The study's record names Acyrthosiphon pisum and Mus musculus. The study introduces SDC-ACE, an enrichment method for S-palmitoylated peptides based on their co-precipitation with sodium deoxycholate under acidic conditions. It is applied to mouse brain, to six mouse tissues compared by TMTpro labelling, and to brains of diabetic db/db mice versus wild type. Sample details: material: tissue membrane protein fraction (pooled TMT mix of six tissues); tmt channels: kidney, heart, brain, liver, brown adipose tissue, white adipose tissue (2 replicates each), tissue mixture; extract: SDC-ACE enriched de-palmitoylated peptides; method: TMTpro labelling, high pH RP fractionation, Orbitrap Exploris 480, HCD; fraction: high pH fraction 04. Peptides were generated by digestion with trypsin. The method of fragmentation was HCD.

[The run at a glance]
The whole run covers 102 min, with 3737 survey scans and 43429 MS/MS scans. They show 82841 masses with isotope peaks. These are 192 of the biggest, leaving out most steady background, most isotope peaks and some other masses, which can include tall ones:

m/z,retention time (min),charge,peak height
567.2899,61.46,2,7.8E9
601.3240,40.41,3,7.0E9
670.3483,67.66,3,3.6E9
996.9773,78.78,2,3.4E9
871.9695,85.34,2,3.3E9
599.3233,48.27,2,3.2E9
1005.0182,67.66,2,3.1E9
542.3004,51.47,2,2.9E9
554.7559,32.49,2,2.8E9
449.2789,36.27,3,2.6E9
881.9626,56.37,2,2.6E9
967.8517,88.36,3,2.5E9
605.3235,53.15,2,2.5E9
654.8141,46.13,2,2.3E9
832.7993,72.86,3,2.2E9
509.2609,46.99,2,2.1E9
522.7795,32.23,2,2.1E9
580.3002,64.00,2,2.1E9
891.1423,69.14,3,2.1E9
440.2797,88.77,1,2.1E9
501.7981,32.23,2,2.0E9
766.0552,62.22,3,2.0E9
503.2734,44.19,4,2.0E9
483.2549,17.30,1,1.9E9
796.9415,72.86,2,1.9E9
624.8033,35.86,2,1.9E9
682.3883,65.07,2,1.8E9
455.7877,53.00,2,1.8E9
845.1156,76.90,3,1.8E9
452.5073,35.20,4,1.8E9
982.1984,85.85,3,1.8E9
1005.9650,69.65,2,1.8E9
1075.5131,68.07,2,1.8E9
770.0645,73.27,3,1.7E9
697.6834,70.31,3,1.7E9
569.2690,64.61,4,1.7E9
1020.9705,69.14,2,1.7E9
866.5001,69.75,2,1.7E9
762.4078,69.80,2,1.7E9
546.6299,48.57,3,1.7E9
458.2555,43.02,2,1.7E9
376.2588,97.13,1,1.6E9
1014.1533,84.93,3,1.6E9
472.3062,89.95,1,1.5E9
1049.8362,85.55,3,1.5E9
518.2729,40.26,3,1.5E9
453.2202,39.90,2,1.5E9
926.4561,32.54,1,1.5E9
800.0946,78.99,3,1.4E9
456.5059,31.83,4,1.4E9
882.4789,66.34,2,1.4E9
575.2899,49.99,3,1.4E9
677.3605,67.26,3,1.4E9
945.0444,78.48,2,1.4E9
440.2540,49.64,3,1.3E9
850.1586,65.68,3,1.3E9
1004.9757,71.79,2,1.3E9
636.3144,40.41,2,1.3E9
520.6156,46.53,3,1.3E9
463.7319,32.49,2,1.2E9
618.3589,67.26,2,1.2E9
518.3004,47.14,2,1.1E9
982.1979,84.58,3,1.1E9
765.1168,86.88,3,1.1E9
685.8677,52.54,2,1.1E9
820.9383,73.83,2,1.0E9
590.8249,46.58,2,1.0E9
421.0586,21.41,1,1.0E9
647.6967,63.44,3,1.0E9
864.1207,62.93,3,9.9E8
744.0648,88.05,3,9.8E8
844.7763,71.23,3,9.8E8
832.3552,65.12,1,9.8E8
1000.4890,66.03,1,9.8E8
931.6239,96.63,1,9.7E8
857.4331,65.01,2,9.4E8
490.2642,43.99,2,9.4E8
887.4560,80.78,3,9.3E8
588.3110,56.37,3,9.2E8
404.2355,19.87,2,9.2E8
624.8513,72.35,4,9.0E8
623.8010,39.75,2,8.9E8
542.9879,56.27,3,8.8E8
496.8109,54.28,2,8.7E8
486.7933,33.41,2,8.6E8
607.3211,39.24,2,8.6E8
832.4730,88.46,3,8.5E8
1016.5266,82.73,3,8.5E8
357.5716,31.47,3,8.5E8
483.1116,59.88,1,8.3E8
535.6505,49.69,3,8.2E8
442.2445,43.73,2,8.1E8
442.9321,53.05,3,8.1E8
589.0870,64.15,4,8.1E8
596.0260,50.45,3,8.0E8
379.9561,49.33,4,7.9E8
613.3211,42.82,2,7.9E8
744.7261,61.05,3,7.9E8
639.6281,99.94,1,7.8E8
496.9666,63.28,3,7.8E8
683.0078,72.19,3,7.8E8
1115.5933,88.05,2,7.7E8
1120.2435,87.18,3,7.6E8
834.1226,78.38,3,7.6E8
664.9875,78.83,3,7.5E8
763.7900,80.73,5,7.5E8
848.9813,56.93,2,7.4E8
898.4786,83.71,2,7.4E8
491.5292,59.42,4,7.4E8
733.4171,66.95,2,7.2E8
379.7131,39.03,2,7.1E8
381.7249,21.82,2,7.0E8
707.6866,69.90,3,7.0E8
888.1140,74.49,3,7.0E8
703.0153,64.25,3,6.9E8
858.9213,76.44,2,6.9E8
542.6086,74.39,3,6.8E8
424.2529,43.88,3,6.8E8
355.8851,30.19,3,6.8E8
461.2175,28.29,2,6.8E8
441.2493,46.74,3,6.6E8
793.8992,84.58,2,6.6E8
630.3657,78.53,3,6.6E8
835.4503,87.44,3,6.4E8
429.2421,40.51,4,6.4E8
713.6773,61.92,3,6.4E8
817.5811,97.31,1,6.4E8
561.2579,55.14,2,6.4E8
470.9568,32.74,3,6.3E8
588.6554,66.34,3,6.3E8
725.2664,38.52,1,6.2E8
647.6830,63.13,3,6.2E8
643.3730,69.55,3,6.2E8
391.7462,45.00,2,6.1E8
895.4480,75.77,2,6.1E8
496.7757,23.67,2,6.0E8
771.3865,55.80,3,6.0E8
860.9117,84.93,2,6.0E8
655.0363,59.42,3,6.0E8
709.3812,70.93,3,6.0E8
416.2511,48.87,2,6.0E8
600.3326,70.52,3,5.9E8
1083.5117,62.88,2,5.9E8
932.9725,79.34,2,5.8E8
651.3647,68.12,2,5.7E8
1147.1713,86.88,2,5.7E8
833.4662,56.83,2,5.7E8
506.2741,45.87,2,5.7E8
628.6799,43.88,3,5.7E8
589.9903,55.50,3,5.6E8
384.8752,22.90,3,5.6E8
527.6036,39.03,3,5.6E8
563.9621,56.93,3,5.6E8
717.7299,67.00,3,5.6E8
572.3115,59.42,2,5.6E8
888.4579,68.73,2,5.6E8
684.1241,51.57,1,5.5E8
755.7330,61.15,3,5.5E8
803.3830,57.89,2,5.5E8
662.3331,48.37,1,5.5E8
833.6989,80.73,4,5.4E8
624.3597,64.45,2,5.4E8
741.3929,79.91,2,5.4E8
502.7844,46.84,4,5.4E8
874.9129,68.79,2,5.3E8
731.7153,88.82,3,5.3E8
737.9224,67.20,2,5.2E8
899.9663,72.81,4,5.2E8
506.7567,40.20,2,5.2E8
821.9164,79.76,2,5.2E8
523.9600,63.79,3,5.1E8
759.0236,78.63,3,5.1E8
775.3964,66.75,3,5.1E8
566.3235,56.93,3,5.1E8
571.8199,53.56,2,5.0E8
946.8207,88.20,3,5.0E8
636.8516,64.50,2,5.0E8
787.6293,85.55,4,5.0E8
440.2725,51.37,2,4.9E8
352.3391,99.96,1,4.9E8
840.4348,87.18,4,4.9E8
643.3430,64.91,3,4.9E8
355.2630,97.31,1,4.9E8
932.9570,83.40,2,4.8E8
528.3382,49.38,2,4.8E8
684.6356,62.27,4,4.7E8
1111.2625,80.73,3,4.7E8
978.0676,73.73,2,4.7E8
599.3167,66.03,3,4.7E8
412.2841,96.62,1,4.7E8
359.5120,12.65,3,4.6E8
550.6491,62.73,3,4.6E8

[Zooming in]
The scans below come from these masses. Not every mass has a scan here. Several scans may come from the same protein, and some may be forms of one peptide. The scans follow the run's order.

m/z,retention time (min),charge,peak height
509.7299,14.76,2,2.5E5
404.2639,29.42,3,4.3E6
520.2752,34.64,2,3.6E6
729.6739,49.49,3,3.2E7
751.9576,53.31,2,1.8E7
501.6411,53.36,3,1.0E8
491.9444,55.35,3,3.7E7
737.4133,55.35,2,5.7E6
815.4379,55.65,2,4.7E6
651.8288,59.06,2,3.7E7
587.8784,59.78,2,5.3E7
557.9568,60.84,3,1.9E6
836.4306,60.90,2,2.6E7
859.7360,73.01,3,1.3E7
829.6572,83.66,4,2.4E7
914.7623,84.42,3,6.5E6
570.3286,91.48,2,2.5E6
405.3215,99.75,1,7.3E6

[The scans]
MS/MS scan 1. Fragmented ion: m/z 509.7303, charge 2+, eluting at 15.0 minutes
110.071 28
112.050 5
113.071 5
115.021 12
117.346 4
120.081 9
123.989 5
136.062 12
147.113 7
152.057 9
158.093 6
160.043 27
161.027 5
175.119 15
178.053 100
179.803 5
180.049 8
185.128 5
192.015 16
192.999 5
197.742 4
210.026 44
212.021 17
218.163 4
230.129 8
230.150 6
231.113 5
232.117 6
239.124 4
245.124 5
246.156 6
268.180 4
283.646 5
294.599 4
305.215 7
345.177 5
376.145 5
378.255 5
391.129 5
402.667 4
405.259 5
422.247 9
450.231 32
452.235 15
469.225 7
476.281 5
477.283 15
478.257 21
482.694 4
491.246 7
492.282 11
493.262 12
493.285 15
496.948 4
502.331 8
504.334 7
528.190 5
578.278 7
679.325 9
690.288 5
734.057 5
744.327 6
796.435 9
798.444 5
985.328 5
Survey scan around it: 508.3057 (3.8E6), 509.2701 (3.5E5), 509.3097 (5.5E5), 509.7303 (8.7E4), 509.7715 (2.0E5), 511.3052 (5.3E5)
Rank 1: unknown

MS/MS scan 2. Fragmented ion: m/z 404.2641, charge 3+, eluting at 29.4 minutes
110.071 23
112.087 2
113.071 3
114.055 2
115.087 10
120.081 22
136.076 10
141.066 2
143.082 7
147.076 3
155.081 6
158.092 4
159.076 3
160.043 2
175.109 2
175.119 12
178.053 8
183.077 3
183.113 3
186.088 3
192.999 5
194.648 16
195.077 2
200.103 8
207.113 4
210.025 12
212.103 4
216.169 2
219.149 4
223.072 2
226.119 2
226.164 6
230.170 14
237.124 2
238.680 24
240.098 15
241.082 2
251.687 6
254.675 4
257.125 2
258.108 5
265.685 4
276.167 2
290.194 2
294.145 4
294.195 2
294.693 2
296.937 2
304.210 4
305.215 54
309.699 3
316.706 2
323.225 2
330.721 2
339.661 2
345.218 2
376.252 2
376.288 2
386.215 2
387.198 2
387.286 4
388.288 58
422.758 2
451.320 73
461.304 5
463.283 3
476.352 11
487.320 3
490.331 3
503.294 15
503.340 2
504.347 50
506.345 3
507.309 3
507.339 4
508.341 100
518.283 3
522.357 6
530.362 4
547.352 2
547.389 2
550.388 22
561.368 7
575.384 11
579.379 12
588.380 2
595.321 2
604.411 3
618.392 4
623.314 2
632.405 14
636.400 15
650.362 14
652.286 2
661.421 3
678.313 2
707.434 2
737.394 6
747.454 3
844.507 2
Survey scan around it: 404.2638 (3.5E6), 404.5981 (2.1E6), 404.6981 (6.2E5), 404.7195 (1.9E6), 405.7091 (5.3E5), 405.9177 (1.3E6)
Rank 1: K[TMTpro]AAGAGK[TMTpro], probability 0.50; or anything else, probability 0.50
Peak labels: 508.341: y2; 451.320: y1; 305.215: cleaved tag; 504.347: b2; 636.400: y4; 632.405: b4; 579.379: y3; 476.352: a2; 575.384: b3; 200.103: internal AAG; 561.368: y3-H2O; 226.164: y1(2+); 618.392: y4-H2O; 254.675: y2(2+); 487.320: b2-NH3; 186.088: internal GAG; 490.331: y2-H2O; 604.411: a4; 290.194: y3(2+); 316.706: b4(2+); 547.389: a3; 707.434: y5; 257.125: internal AGAG

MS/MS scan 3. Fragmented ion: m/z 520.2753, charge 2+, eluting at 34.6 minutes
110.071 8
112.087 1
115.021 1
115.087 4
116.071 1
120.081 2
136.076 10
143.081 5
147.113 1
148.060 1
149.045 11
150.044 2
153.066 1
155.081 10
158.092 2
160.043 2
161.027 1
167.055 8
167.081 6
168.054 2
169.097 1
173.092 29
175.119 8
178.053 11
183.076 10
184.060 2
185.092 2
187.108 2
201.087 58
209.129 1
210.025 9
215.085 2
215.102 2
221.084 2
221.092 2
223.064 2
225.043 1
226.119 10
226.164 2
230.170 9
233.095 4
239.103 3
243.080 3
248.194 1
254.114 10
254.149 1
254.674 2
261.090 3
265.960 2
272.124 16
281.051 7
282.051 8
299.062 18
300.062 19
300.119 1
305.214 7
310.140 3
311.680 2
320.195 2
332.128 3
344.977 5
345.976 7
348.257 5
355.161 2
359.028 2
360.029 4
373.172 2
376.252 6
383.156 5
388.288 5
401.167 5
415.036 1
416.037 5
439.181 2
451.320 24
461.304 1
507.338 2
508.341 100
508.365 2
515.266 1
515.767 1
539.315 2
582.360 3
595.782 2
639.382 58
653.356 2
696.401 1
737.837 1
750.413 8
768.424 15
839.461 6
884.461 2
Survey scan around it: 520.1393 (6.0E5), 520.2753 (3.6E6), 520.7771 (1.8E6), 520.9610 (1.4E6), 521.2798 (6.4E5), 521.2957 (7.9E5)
Rank 1: EAAEMGK[TMTpro], probability 0.98
Peak labels: 508.341: y2; 639.382: y3; 201.087: b2; 173.092: a2; 451.320: y1; 272.124: b3; 768.424: y4; 183.076: b2-H2O; 254.114: b3-H2O; 750.413: y4-H2O; 305.214: cleaved tag; 839.461: y5; 143.081: internal AA; 383.156: b4-H2O; 401.167: b4; 233.095: internal EM-CO; 115.087: internal AA-CO; 261.090: internal EM; 332.128: internal AEM; 243.080: internal EM-H2O; 373.172: a4

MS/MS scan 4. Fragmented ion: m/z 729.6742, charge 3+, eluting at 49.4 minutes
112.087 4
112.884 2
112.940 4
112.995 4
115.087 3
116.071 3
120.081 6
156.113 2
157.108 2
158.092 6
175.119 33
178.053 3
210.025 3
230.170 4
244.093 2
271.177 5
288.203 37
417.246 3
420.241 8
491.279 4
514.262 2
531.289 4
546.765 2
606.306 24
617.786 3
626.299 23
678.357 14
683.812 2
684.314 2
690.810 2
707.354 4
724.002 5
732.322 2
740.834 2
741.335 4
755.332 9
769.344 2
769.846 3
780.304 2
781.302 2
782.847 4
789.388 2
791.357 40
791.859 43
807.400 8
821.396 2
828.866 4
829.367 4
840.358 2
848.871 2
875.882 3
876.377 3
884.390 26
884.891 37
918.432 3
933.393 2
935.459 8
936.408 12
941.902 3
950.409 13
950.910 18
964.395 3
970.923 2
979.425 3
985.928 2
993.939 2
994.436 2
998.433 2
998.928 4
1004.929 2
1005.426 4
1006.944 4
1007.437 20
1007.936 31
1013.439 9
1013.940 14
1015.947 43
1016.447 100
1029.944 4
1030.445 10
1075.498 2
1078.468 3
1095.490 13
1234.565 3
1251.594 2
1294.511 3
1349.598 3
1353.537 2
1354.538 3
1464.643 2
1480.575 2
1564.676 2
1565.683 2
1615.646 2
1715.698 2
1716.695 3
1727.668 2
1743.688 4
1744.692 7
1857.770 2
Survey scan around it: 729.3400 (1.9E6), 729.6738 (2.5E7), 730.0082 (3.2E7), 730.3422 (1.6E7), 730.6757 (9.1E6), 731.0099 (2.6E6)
Rank 1: [TMTpro]-DADTNDRC[Carbamidomethyl]QEFNELR, probability 0.99
Peak labels: 791.859: y12(2+) 13C; 791.357: y12(2+); 884.891: y14(2+) 13C; 288.203: y2; 175.119: y1; 884.390: y14(2+); 606.306: b3; 626.299: y9(2+); 950.910: b13(2+) 13C; 678.357: y5; 1095.490: y8; 950.409: b13(2+); 755.332: b10(2+); 420.241: b1; 935.459: y7; 807.400: y6; 158.092: y1-NH3; 120.081: F immonium; 724.002: precursor-NH3(3+); 271.177: y2-NH3; 531.289: y4; 829.367: b11(2+) 13C; 112.087: R-NH3 immonium; 1006.944: b14(2+); 707.354: b4; 998.928: b14-NH3(2+) 13C; 828.866: b11(2+); 491.279: b2; 782.847: y12-NH3(2+); 876.377: y14-NH3(2+) 13C; 918.432: y7-NH3; 941.902: b13-NH3(2+); 417.246: y3; 1078.468: y8-NH3; 875.882: y14-NH3(2+); 1349.598: y10-NH3; 821.396: b5; 690.810: b9(2+); 514.262: y4-NH3; 1251.594: y9; 546.765: b7(2+); 244.093: internal NE; 848.871: y13(2+); 1075.498: b7-NH3; 1565.683: y12-NH3 13C; 789.388: y6-H2O; 684.314: y10(2+) 13C; 683.812: y10(2+); 998.433: b14-NH3(2+); 157.108: y1-H2O; 840.358: y13-NH3(2+); 732.322: y11-NH3(2+); 1564.676: y12-NH3; 740.834: y11(2+)

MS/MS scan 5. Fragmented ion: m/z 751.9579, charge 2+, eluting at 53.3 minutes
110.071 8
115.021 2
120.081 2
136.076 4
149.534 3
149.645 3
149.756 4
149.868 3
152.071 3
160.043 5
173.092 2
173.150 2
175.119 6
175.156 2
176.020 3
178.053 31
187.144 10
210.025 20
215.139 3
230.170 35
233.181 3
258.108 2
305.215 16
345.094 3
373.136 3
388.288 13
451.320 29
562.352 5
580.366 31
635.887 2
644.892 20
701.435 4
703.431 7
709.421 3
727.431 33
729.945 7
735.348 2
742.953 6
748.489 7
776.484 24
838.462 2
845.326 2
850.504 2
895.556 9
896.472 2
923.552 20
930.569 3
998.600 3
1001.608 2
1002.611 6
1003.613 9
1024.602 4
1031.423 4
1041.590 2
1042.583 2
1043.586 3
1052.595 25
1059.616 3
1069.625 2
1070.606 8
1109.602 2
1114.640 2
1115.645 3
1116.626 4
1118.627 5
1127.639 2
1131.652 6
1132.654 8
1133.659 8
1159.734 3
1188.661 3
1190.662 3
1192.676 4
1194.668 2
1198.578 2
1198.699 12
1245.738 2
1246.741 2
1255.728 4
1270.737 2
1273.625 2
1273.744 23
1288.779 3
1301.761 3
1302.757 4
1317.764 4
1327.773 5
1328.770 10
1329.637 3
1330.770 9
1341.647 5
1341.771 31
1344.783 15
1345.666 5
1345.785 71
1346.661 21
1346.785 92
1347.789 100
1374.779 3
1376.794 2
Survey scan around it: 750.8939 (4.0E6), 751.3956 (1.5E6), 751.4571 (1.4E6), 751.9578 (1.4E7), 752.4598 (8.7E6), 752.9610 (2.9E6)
Rank 1: TIEK[TMTpro]FEK[TMTpro], probability 0.99
Peak labels: 727.431: y3; 580.366: y2; 451.320: y1; 1052.595: b6; 776.484: b4; 644.892: y5(2+); 923.552: b5; 305.215: cleaved tag; 187.144: a2; 895.556: a5; 748.489: a4; 742.953: precursor-H2O(2+); 562.352: y2-H2O; 1024.602: a6; 701.435: y6(2+); 215.139: b2; 709.421: y3-H2O; 1288.779: y5; 1159.734: y4; 635.887: y5-H2O(2+); 838.462: internal EK[TMTpro]FE; 120.081: F immonium

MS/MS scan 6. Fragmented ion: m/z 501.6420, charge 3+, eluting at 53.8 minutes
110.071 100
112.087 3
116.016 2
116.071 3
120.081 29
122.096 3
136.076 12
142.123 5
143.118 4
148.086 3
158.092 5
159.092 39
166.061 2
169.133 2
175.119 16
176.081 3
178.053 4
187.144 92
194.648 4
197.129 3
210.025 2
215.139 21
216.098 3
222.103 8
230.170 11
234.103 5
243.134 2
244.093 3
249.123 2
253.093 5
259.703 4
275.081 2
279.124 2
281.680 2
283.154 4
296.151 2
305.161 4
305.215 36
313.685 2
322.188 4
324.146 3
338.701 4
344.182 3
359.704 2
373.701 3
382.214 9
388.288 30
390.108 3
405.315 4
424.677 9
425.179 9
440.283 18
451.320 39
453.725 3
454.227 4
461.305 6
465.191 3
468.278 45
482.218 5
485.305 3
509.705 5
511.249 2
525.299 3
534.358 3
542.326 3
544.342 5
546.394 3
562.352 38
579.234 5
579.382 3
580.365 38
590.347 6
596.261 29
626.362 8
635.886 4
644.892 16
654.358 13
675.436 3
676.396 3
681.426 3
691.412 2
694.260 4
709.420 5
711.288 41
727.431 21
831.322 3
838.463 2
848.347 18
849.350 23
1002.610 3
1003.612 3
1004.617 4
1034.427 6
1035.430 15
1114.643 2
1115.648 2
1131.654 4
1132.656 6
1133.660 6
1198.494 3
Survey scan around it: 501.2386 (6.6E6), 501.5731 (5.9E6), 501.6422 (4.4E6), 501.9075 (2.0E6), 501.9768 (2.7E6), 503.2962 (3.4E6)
Same neutral mass as scan 5, at another charge. Shared peaks include that scan's b2, y1, y2, y3 and y5(2+).
Rank 1: TIEK[TMTpro]FEK[TMTpro], probability 0.98
Peak labels: 187.144: a2; 451.320: y1; 580.365: y2; 562.352: y2-H2O; 305.215: cleaved tag; 120.081: F immonium; 215.139: b2; 727.431: y3; 644.892: y5(2+); 709.420: y3-H2O; 635.886: y5-H2O(2+); 675.436: internal IEK[TMTpro]; 344.182: b3; 197.129: b2-H2O; 281.680: y2-H2O(2+); 838.463: internal EK[TMTpro]FE

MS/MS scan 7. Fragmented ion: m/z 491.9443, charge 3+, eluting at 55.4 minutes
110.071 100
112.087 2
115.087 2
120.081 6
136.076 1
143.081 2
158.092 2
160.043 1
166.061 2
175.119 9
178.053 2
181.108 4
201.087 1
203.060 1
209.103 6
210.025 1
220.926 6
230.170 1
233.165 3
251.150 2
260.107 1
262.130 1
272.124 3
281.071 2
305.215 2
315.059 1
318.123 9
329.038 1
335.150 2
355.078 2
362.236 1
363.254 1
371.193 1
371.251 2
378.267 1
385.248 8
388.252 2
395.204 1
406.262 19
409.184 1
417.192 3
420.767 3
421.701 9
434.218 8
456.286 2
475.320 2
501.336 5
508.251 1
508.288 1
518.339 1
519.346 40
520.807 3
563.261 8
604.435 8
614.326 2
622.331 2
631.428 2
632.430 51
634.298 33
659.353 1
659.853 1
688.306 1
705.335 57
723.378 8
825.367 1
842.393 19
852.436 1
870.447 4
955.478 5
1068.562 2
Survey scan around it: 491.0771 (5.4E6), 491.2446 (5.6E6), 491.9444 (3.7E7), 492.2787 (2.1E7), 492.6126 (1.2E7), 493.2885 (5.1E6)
Rank 1: [TMTpro]-TLLHAAEVC[Carbamidomethyl]R, probability 0.99
Peak labels: 110.071: H immonium; 705.335: y6; 632.430: b3; 519.346: b2; 634.298: y5; 842.393: y7; 406.262: b1; 318.123: y2-NH3; 421.701: y7(2+); 175.119: y1; 385.248: b4(2+); 604.435: a3; 434.218: y3; 563.261: y4; 209.103: internal HA; 955.478: y8; 501.336: b2-H2O; 181.108: internal HA-CO; 272.124: internal AAE; 417.192: y3-NH3; 420.767: b5(2+); 520.807: b7(2+); 158.092: y1-NH3; 1068.562: y9; 143.081: internal AA; 456.286: b6(2+); 335.150: y2; 115.087: internal AA-CO; 112.087: R-NH3 immonium; 305.215: cleaved tag; 251.150: internal LH; 825.367: y7-NH3; 688.306: y6-NH3; 378.267: a1; 409.184: internal HAAE; 260.107: internal VC[Carbamidomethyl]; 201.087: internal AE; 371.193: internal AAEV

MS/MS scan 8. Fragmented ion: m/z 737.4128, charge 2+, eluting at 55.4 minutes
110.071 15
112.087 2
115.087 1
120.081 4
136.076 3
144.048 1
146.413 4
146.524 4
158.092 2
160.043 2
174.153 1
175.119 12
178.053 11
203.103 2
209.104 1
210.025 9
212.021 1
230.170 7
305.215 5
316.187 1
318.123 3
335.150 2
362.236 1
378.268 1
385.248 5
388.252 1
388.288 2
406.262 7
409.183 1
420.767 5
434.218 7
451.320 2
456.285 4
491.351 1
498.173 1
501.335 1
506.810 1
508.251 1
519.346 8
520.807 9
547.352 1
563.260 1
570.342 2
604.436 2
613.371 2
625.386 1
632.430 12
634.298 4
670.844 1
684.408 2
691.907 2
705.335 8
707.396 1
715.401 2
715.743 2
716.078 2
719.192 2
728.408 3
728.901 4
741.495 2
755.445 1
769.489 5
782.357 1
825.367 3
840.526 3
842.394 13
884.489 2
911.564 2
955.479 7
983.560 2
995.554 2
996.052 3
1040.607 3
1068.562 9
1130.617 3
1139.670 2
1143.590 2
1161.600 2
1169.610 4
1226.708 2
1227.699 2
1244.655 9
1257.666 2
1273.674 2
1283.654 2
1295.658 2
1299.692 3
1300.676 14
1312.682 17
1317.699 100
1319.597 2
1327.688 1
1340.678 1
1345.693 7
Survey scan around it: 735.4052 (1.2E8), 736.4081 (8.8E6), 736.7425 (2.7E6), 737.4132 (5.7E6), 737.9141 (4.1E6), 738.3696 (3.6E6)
Same neutral mass as scan 7, at another charge and at about the same time. Recurring here: that scan's y2, y3, y4, y5, y6, y7, y8 and y9.
Rank 1: [TMTpro]-TLLHAAEVC[Carbamidomethyl]R, probability 0.99
Peak labels: 110.071: H immonium; 842.394: y7; 175.119: y1; 632.430: b3; 1068.562: y9; 520.807: b7(2+); 705.335: y6; 519.346: b2; 955.479: y8; 434.218: y3; 406.262: b1; 420.767: b5(2+); 305.215: cleaved tag; 769.489: b4; 456.285: b6(2+); 728.901: precursor-NH3(2+); 634.298: y5; 1040.607: b7; 840.526: b5; 318.123: y2-NH3; 825.367: y7-NH3; 728.408: precursor-H2O(2+); 911.564: b6; 570.342: b8(2+); 112.087: R-NH3 immonium; 741.495: a4; 158.092: y1-NH3; 335.150: y2; 604.436: a3; 1139.670: b8; 491.351: a2; 378.268: a1; 409.183: internal HAAE; 563.260: y4; 501.335: b2-H2O

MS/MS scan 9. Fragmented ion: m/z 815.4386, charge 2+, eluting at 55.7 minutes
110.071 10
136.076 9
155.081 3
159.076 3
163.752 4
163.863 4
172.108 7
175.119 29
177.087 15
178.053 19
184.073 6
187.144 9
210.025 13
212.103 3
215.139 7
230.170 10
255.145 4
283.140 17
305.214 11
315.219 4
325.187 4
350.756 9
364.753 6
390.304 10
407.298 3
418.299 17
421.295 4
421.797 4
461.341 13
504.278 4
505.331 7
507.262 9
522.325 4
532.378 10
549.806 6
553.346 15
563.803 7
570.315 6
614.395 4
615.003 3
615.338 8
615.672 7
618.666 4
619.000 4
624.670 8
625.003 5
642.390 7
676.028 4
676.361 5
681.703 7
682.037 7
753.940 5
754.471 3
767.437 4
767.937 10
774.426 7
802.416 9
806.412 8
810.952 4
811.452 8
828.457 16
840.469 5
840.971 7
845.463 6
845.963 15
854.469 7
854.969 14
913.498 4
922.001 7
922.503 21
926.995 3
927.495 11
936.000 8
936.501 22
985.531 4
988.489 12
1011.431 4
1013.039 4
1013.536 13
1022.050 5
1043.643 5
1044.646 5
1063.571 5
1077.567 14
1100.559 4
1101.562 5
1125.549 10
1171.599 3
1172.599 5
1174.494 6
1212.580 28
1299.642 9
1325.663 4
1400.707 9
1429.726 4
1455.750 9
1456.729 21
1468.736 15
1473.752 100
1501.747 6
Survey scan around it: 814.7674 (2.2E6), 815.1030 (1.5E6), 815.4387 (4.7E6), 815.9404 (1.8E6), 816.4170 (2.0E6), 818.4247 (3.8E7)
Rank 1: [TMTpro]-ISHC[Carbamidomethyl]PNILTDR, probability 0.99
Peak labels: 175.119: y1; 1212.580: y10; 418.299: b1; 828.457: y7; 988.489: y8; 305.214: cleaved tag; 1125.549: y9; 110.071: H immonium; 390.304: a1; 507.262: b6(2+); 1455.750: b10; 802.416: b4; 774.426: a4; 505.331: b2; 642.390: b3; 563.803: b7(2+); 504.278: y4; 614.395: a3; 325.187: internal PNI

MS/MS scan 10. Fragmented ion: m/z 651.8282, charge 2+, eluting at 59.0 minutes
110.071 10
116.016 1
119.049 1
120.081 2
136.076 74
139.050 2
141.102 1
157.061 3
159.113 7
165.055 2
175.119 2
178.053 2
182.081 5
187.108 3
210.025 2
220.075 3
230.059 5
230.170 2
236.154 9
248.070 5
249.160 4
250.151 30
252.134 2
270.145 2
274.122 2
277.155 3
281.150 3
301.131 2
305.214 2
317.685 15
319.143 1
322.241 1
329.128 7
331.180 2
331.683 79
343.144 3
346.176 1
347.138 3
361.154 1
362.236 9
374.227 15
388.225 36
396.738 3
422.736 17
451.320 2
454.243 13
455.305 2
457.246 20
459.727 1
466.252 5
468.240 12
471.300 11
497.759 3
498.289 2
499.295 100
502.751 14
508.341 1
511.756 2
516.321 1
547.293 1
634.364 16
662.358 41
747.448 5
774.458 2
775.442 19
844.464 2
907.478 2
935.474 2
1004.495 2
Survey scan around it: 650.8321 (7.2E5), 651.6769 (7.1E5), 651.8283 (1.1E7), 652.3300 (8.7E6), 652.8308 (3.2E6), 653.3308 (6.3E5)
Rank 1: [TMTpro]-GHYLC[Carbamidomethyl]SVY, probability 0.99
Peak labels: 499.295: b2; 136.076: Y immonium; 662.358: b3; 388.225: b4(2+); 775.442: b4; 634.364: a3; 502.751: b6-H2O(2+); 468.240: b5(2+); 471.300: a2; 110.071: H immonium; 362.236: b1; 329.128: internal C[Carbamidomethyl]SV-H2O; 159.113: internal SV-CO; 747.448: a4; 248.070: internal C[Carbamidomethyl]S; 182.081: y1; 230.059: internal C[Carbamidomethyl]S-H2O; 249.160: internal YL-CO; 187.108: internal SV; 220.075: internal C[Carbamidomethyl]S-CO; 281.150: y2; 347.138: internal C[Carbamidomethyl]SV; 343.144: internal LC[Carbamidomethyl]S-H2O; 277.155: internal YL; 511.756: b6(2+); 274.122: internal LC[Carbamidomethyl]; 305.214: cleaved tag; 1004.495: b6-H2O; 935.474: b5; 907.478: a5; 301.131: internal HY; 361.154: internal LC[Carbamidomethyl]S

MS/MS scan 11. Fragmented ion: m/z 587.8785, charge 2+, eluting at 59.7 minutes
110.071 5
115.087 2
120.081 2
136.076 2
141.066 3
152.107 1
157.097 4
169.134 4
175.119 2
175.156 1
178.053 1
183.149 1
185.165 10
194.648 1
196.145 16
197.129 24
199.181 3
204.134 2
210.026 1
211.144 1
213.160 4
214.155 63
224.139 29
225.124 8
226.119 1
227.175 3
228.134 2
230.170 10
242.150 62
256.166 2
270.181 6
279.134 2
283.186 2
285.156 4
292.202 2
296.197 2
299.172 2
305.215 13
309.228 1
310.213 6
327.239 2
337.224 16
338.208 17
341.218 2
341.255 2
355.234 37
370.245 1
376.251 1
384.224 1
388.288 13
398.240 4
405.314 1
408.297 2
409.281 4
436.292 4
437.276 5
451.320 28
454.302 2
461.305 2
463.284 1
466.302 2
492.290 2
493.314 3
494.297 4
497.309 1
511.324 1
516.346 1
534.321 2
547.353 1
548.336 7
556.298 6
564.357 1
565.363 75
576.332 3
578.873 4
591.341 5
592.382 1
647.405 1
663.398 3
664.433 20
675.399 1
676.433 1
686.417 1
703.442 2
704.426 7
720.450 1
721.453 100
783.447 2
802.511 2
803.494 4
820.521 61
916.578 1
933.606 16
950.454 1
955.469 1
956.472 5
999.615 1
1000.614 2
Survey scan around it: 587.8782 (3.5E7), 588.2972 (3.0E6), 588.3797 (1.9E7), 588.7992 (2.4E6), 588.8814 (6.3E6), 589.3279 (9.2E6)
Rank 1: QLIVGVNK[TMTpro], probability 0.99
Peak labels: 721.453: y4; 565.363: y2; 214.155: a2; 242.150: b2; 820.521: y5; 355.234: b3; 224.139: b2-H2O; 451.320: y1; 664.433: y3; 338.208: b3-NH3; 933.606: y6; 337.224: b3-H2O; 305.215: cleaved tag; 185.165: internal IV-CO; 225.124: b2-NH3; 548.336: y2-NH3; 704.426: y4-NH3; 270.181: internal IVG; 437.276: b4-NH3; 213.160: internal IV; 436.292: b4-H2O; 157.097: internal VG; 803.494: y5-NH3; 578.873: precursor-H2O(2+); 494.297: b5-NH3; 227.175: internal LI; 199.181: internal LI-CO; 493.314: b5-H2O; 327.239: a3; 703.442: y4-H2O; 454.302: b4; 256.166: internal VGV; 916.578: y6-NH3; 592.382: b6-H2O; 547.353: y2-H2O; 511.324: b5; 647.405: y3-NH3

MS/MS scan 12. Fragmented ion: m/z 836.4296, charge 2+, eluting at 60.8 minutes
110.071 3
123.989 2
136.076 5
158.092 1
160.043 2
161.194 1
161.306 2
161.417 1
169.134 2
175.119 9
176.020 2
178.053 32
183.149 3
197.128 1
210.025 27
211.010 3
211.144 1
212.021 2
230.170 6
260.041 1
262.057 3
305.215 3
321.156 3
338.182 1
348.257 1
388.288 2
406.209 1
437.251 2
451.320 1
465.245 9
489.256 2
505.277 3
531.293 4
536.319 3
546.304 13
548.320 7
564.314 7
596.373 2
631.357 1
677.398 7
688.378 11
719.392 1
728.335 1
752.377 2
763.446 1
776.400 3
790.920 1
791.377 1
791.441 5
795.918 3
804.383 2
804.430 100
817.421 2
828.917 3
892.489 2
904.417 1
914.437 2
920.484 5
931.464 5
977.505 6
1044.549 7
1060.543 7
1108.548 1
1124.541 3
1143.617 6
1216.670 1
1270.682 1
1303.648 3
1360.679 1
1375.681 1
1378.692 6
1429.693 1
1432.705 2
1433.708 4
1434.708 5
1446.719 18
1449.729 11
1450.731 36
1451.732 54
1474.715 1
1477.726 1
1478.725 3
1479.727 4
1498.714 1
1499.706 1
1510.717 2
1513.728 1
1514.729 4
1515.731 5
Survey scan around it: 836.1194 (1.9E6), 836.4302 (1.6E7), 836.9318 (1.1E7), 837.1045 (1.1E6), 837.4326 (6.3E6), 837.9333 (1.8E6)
Rank 1: [TMTpro]-C[Carbamidomethyl]VLNEGM[Oxidation]PIYR, probability 0.99
Peak labels: 804.430: precursor-CH4SO(2+); 546.304: b2-H2O; 688.378: y6-CH4SO; 175.119: y1; 465.245: b1; 1044.549: y9-CH4SO; 1060.543: b7-CH4SO; 677.398: b3; 564.314: b2; 548.320: y4; 977.505: b6; 1143.617: y10-CH4SO; 931.464: y8-CH4SO; 920.484: b5; 136.076: Y immonium; 791.441: b4; 531.293: y4-NH3; 1479.727: b10-H2O; 305.215: cleaved tag; 321.156: y2-NH3; 1124.541: b7; 536.319: a2; 817.421: y7-CH4SO; 892.489: a5; 437.251: a1; 752.377: y6; 158.092: y1-NH3; 1270.682: b9-CH4SO; 338.182: y2; 1108.548: y9; 763.446: a4; 631.357: y5-CH4SO

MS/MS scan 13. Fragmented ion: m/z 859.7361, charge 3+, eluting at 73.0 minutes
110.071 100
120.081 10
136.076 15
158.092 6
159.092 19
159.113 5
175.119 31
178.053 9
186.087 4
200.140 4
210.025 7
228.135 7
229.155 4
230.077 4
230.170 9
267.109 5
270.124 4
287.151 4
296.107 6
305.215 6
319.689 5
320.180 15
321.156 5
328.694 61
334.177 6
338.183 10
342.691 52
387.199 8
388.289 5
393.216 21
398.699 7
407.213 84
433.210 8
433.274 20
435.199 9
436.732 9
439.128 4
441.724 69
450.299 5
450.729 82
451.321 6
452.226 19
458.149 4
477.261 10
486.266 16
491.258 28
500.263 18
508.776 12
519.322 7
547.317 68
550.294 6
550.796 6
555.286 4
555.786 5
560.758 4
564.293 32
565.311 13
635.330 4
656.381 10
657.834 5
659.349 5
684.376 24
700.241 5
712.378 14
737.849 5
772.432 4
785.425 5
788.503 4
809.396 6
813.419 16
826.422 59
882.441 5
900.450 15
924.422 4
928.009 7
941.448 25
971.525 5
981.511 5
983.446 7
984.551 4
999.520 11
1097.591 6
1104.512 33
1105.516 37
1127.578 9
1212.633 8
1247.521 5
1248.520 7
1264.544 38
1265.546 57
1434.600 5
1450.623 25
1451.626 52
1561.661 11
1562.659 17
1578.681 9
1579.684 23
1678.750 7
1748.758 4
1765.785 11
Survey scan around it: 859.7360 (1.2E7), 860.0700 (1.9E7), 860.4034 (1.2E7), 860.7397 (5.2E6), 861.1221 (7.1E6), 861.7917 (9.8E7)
Rank 1: [TMTpro]-QNHESVQWC[Carbamidomethyl]YDNFINYR, probability 0.99
Peak labels: 110.071: H immonium; 407.213: b4(2+); 450.729: b5(2+); 441.724: b5-H2O(2+); 547.317: b2; 826.422: y6; 1265.546: y9 13C; 342.691: b3(2+); 1264.544: y9; 1105.516: y8 13C; 1104.512: y8; 564.293: b7(2+); 175.119: y1; 491.258: b6-H2O(2+); 941.448: y7; 1450.623: y10; 684.376: b3; 433.274: b1; 452.226: y3; 159.092: W immonium; 500.263: b6(2+); 1562.659: y11-NH3 13C; 813.419: b4; 136.076: Y immonium; 900.450: b5; 712.378: y5; 565.311: y4; 999.520: b6; 1561.661: y11-NH3; 656.381: a3; 120.081: F immonium; 338.183: y2; 1127.578: b7; 1578.681: y11; 435.199: y3-NH3; 519.322: a2; 228.135: internal VQ; 398.699: b4-NH3(2+); 1248.520: y9-NH3 13C; 305.215: cleaved tag; 334.177: b3-NH3(2+); 158.092: y1-NH3; 809.396: y6-NH3; 882.441: b5-H2O; 555.786: b7-H2O(2+) 13C; 1247.521: y9-NH3; 971.525: a6; 785.425: a4; 321.156: y2-NH3; 267.109: internal HE; 981.511: b6-H2O; 200.140: internal VQ-CO; 230.077: internal DN; 555.286: b7-H2O(2+); 439.128: internal C[Carbamidomethyl]YD; 924.422: y7-NH3

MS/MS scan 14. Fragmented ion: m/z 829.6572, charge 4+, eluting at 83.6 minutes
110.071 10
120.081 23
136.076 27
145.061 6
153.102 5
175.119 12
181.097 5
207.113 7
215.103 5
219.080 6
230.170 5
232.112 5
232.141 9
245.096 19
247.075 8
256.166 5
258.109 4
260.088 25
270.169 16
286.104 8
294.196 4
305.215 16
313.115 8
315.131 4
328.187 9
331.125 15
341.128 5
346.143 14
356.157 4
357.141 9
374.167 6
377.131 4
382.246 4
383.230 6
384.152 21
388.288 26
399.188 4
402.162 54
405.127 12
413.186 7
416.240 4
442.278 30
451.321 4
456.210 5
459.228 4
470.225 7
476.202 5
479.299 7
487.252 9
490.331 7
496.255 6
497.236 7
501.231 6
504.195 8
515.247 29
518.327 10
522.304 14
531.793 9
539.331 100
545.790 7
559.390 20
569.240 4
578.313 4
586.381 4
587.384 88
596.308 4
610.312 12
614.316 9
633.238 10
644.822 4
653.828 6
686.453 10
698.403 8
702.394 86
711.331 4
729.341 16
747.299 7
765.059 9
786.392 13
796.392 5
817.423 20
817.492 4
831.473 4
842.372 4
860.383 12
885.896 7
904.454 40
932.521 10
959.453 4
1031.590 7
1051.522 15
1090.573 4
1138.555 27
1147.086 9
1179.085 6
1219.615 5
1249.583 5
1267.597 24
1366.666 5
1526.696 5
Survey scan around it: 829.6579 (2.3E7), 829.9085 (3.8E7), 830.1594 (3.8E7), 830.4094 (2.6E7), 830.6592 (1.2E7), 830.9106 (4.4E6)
Rank 1: SGDAAIVDMVPGK[TMTpro]PM[Oxidation]C[Carbamidomethyl]VESFSDYPPLGR, probability 0.80; or SGDAAIVDMVP[Oxidation]GK[TMTpro]PMC[Carbamidomethyl]VESFSDYPPLGR, probability 0.10; or SGDAAIVDMVPGK[TMTpro]P[Oxidation]MC[Carbamidomethyl]VESFSDYPPLGR, probability 0.10
Peak labels (top candidate): 539.331: y5; 587.384: internal PGK[TMTpro]; 702.394: y6; 402.162: b5; 904.454: y8; 442.278: y4; 515.247: b6; 1138.555: y10; 136.076: Y immonium; 260.088: b3; 1267.597: y11; 120.081: F immonium; 384.152: b5-H2O; 817.423: y7; 245.096: internal PM[Oxidation]; 729.341: b8; 270.169: y5(2+); 305.215: cleaved tag; 1051.522: y9; 331.125: b4; 522.304: y5-NH3; 346.143: internal VDM; 786.392: y18(3+); 175.119: y1; 405.127: internal PM[Oxidation]C[Carbamidomethyl]; 860.383: b9; 686.453: internal VPGK[TMTpro]; 633.238: internal PM[Oxidation]C[Carbamidomethyl]VE; 614.316: b7; 1147.086: y18-CH4SO(2+); 328.187: internal IVD; 232.141: y2; 487.252: a6; 504.195: internal PM[Oxidation]C[Carbamidomethyl]V; 313.115: b4-H2O; 247.075: internal DM; 497.236: b6-H2O; 490.331: internal GK[TMTpro]; 885.896: y15(2+); 374.167: a5; 219.080: internal DM-CO; 145.061: b2; 1179.085: y18(2+); 1366.666: y12; 1526.696: y13; 215.103: internal VD; 256.166: internal AAI; 1219.615: y19-H2O(2+); 1249.583: y11-H2O; 596.308: b7-H2O; 258.109: internal DAA; 711.331: b8-H2O; 842.372: b9-H2O; 831.473: internal PGK[TMTpro]PM[Oxidation]; 959.453: b10; 315.131: internal GDAA; 459.228: internal IVDM

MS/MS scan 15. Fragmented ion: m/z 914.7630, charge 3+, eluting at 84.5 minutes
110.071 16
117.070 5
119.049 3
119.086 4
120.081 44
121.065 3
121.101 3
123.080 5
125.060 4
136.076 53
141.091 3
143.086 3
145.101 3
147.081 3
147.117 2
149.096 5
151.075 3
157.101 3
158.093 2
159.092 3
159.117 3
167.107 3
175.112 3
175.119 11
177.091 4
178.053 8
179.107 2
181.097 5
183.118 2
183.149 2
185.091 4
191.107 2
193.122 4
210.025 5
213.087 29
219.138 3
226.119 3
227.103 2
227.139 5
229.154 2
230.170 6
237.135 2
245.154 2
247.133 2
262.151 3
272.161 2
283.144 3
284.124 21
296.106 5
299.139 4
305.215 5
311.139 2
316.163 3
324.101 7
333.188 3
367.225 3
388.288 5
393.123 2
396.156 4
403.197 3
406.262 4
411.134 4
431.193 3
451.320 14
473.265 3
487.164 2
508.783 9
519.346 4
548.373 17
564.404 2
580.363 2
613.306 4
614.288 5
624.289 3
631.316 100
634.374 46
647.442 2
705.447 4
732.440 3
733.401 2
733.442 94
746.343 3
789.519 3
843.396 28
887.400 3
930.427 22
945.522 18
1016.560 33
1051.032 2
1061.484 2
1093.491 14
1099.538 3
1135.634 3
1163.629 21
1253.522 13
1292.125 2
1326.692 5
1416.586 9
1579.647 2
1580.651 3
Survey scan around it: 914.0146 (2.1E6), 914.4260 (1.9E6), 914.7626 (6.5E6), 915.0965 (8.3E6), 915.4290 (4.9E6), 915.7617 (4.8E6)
Rank 1: [TMTpro]-TLDVPDAFYYC[Carbamidomethyl]YSPDPSNASR, probability 0.99
Peak labels: 631.316: y6; 733.442: b4; 136.076: Y immonium; 634.374: b3; 120.081: F immonium; 1016.560: b7; 213.087: internal PD; 843.396: y8; 930.427: y9; 284.124: internal PDA; 1163.629: b8; 945.522: b6; 1093.491: y10; 1253.522: y11; 175.119: y1; 1416.586: y12; 324.101: internal YC[Carbamidomethyl]; 305.215: cleaved tag; 296.106: internal YC[Carbamidomethyl]-CO; 1326.692: b9; 614.288: y6-NH3; 613.306: y6-H2O; 411.134: internal C[Carbamidomethyl]YS; 705.447: a4; 185.091: internal SP; 406.262: b1; 519.346: b2; 1135.634: a8; 431.193: internal PDAF; 262.151: y2; 746.343: y7; 333.188: y3; 316.163: y6(2+); 1580.651: y13 13C; 283.144: internal FY-CO; 1579.647: y13; 393.123: internal C[Carbamidomethyl]YS-H2O; 311.139: internal FY; 487.164: internal YYC[Carbamidomethyl]; 158.093: y1-NH3

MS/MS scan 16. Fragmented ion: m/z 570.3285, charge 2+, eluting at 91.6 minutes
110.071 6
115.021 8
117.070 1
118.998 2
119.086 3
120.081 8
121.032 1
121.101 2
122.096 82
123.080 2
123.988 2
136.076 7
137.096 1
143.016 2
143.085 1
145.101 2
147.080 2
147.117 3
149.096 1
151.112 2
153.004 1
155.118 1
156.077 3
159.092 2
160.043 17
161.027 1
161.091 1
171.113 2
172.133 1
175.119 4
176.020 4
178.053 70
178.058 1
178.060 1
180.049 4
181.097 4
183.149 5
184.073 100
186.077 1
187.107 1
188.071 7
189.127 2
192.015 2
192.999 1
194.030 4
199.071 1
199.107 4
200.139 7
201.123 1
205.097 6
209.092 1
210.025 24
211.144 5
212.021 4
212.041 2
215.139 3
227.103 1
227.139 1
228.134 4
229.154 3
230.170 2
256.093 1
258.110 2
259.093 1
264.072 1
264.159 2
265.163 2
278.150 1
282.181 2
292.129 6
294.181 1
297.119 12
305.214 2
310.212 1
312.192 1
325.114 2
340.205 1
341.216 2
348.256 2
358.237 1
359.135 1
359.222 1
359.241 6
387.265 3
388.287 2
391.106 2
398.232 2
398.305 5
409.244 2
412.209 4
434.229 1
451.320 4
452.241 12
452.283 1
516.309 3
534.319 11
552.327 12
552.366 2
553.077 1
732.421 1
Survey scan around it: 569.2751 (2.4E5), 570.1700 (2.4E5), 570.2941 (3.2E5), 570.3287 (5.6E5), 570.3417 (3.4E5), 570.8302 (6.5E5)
Rank 1: unidentified

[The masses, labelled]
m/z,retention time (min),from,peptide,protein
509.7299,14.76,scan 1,not assigned,-
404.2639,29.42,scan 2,K[TMTpro]AAGAGK[TMTpro] (uncertain),"Eef1a1 (or a close relative), if the peptide is right"
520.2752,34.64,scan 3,EAAEMGK[TMTpro],Eef1a1 (or a close relative)
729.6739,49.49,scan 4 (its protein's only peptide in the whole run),[TMTpro]-DADTNDRC[Carbamidomethyl]QEFNELR,Syt3 (rests on one peptide)
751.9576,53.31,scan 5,TIEK[TMTpro]FEK[TMTpro],Eef1a1 (or a close relative)
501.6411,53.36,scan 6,TIEK[TMTpro]FEK[TMTpro],Eef1a1 (or a close relative)
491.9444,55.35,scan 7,[TMTpro]-TLLHAAEVC[Carbamidomethyl]R,Fbxo41
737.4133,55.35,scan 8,[TMTpro]-TLLHAAEVC[Carbamidomethyl]R,Fbxo41
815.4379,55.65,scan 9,[TMTpro]-ISHC[Carbamidomethyl]PNILTDR,Fbxo41
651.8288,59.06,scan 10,[TMTpro]-GHYLC[Carbamidomethyl]SVY,Dhrs1
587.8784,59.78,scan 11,QLIVGVNK[TMTpro],Eef1a1 (or a close relative)
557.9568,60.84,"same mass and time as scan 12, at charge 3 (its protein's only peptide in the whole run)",[TMTpro]-C[Carbamidomethyl]VLNEGM[Oxidation]PIYR,Dnaja1 (rests on one peptide)
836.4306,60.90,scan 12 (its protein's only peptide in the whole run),[TMTpro]-C[Carbamidomethyl]VLNEGM[Oxidation]PIYR,Dnaja1 (rests on one peptide)
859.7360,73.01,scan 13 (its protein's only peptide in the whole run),[TMTpro]-QNHESVQWC[Carbamidomethyl]YDNFINYR,Dhx15 (rests on one peptide)
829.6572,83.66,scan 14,SGDAAIVDMVPGK[TMTpro]PM[Oxidation]C[Carbamidomethyl]VESFSDYPPLGR (site uncertain),Eef1a1
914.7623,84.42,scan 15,[TMTpro]-TLDVPDAFYYC[Carbamidomethyl]YSPDPSNASR,Stxbp3
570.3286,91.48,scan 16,not assigned,-
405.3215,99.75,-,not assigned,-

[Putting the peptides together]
- Scans 3, 5, 6, 11 and 14: 4 peptides of Elongation factor 1-alpha 1 (Eef1a1, P10126). These scans cover residues 38-51, 147-154 and 396-423 of its 462 residues. 3 of the peptides could also come from a close relative. Scan 2 may belong here too.
- Scans 7, 8 and 9: 2 peptides of F-box only protein 41 (Fbxo41, Q6NS60). These scans cover residues 566-575 and 662-672 of its 873 residues.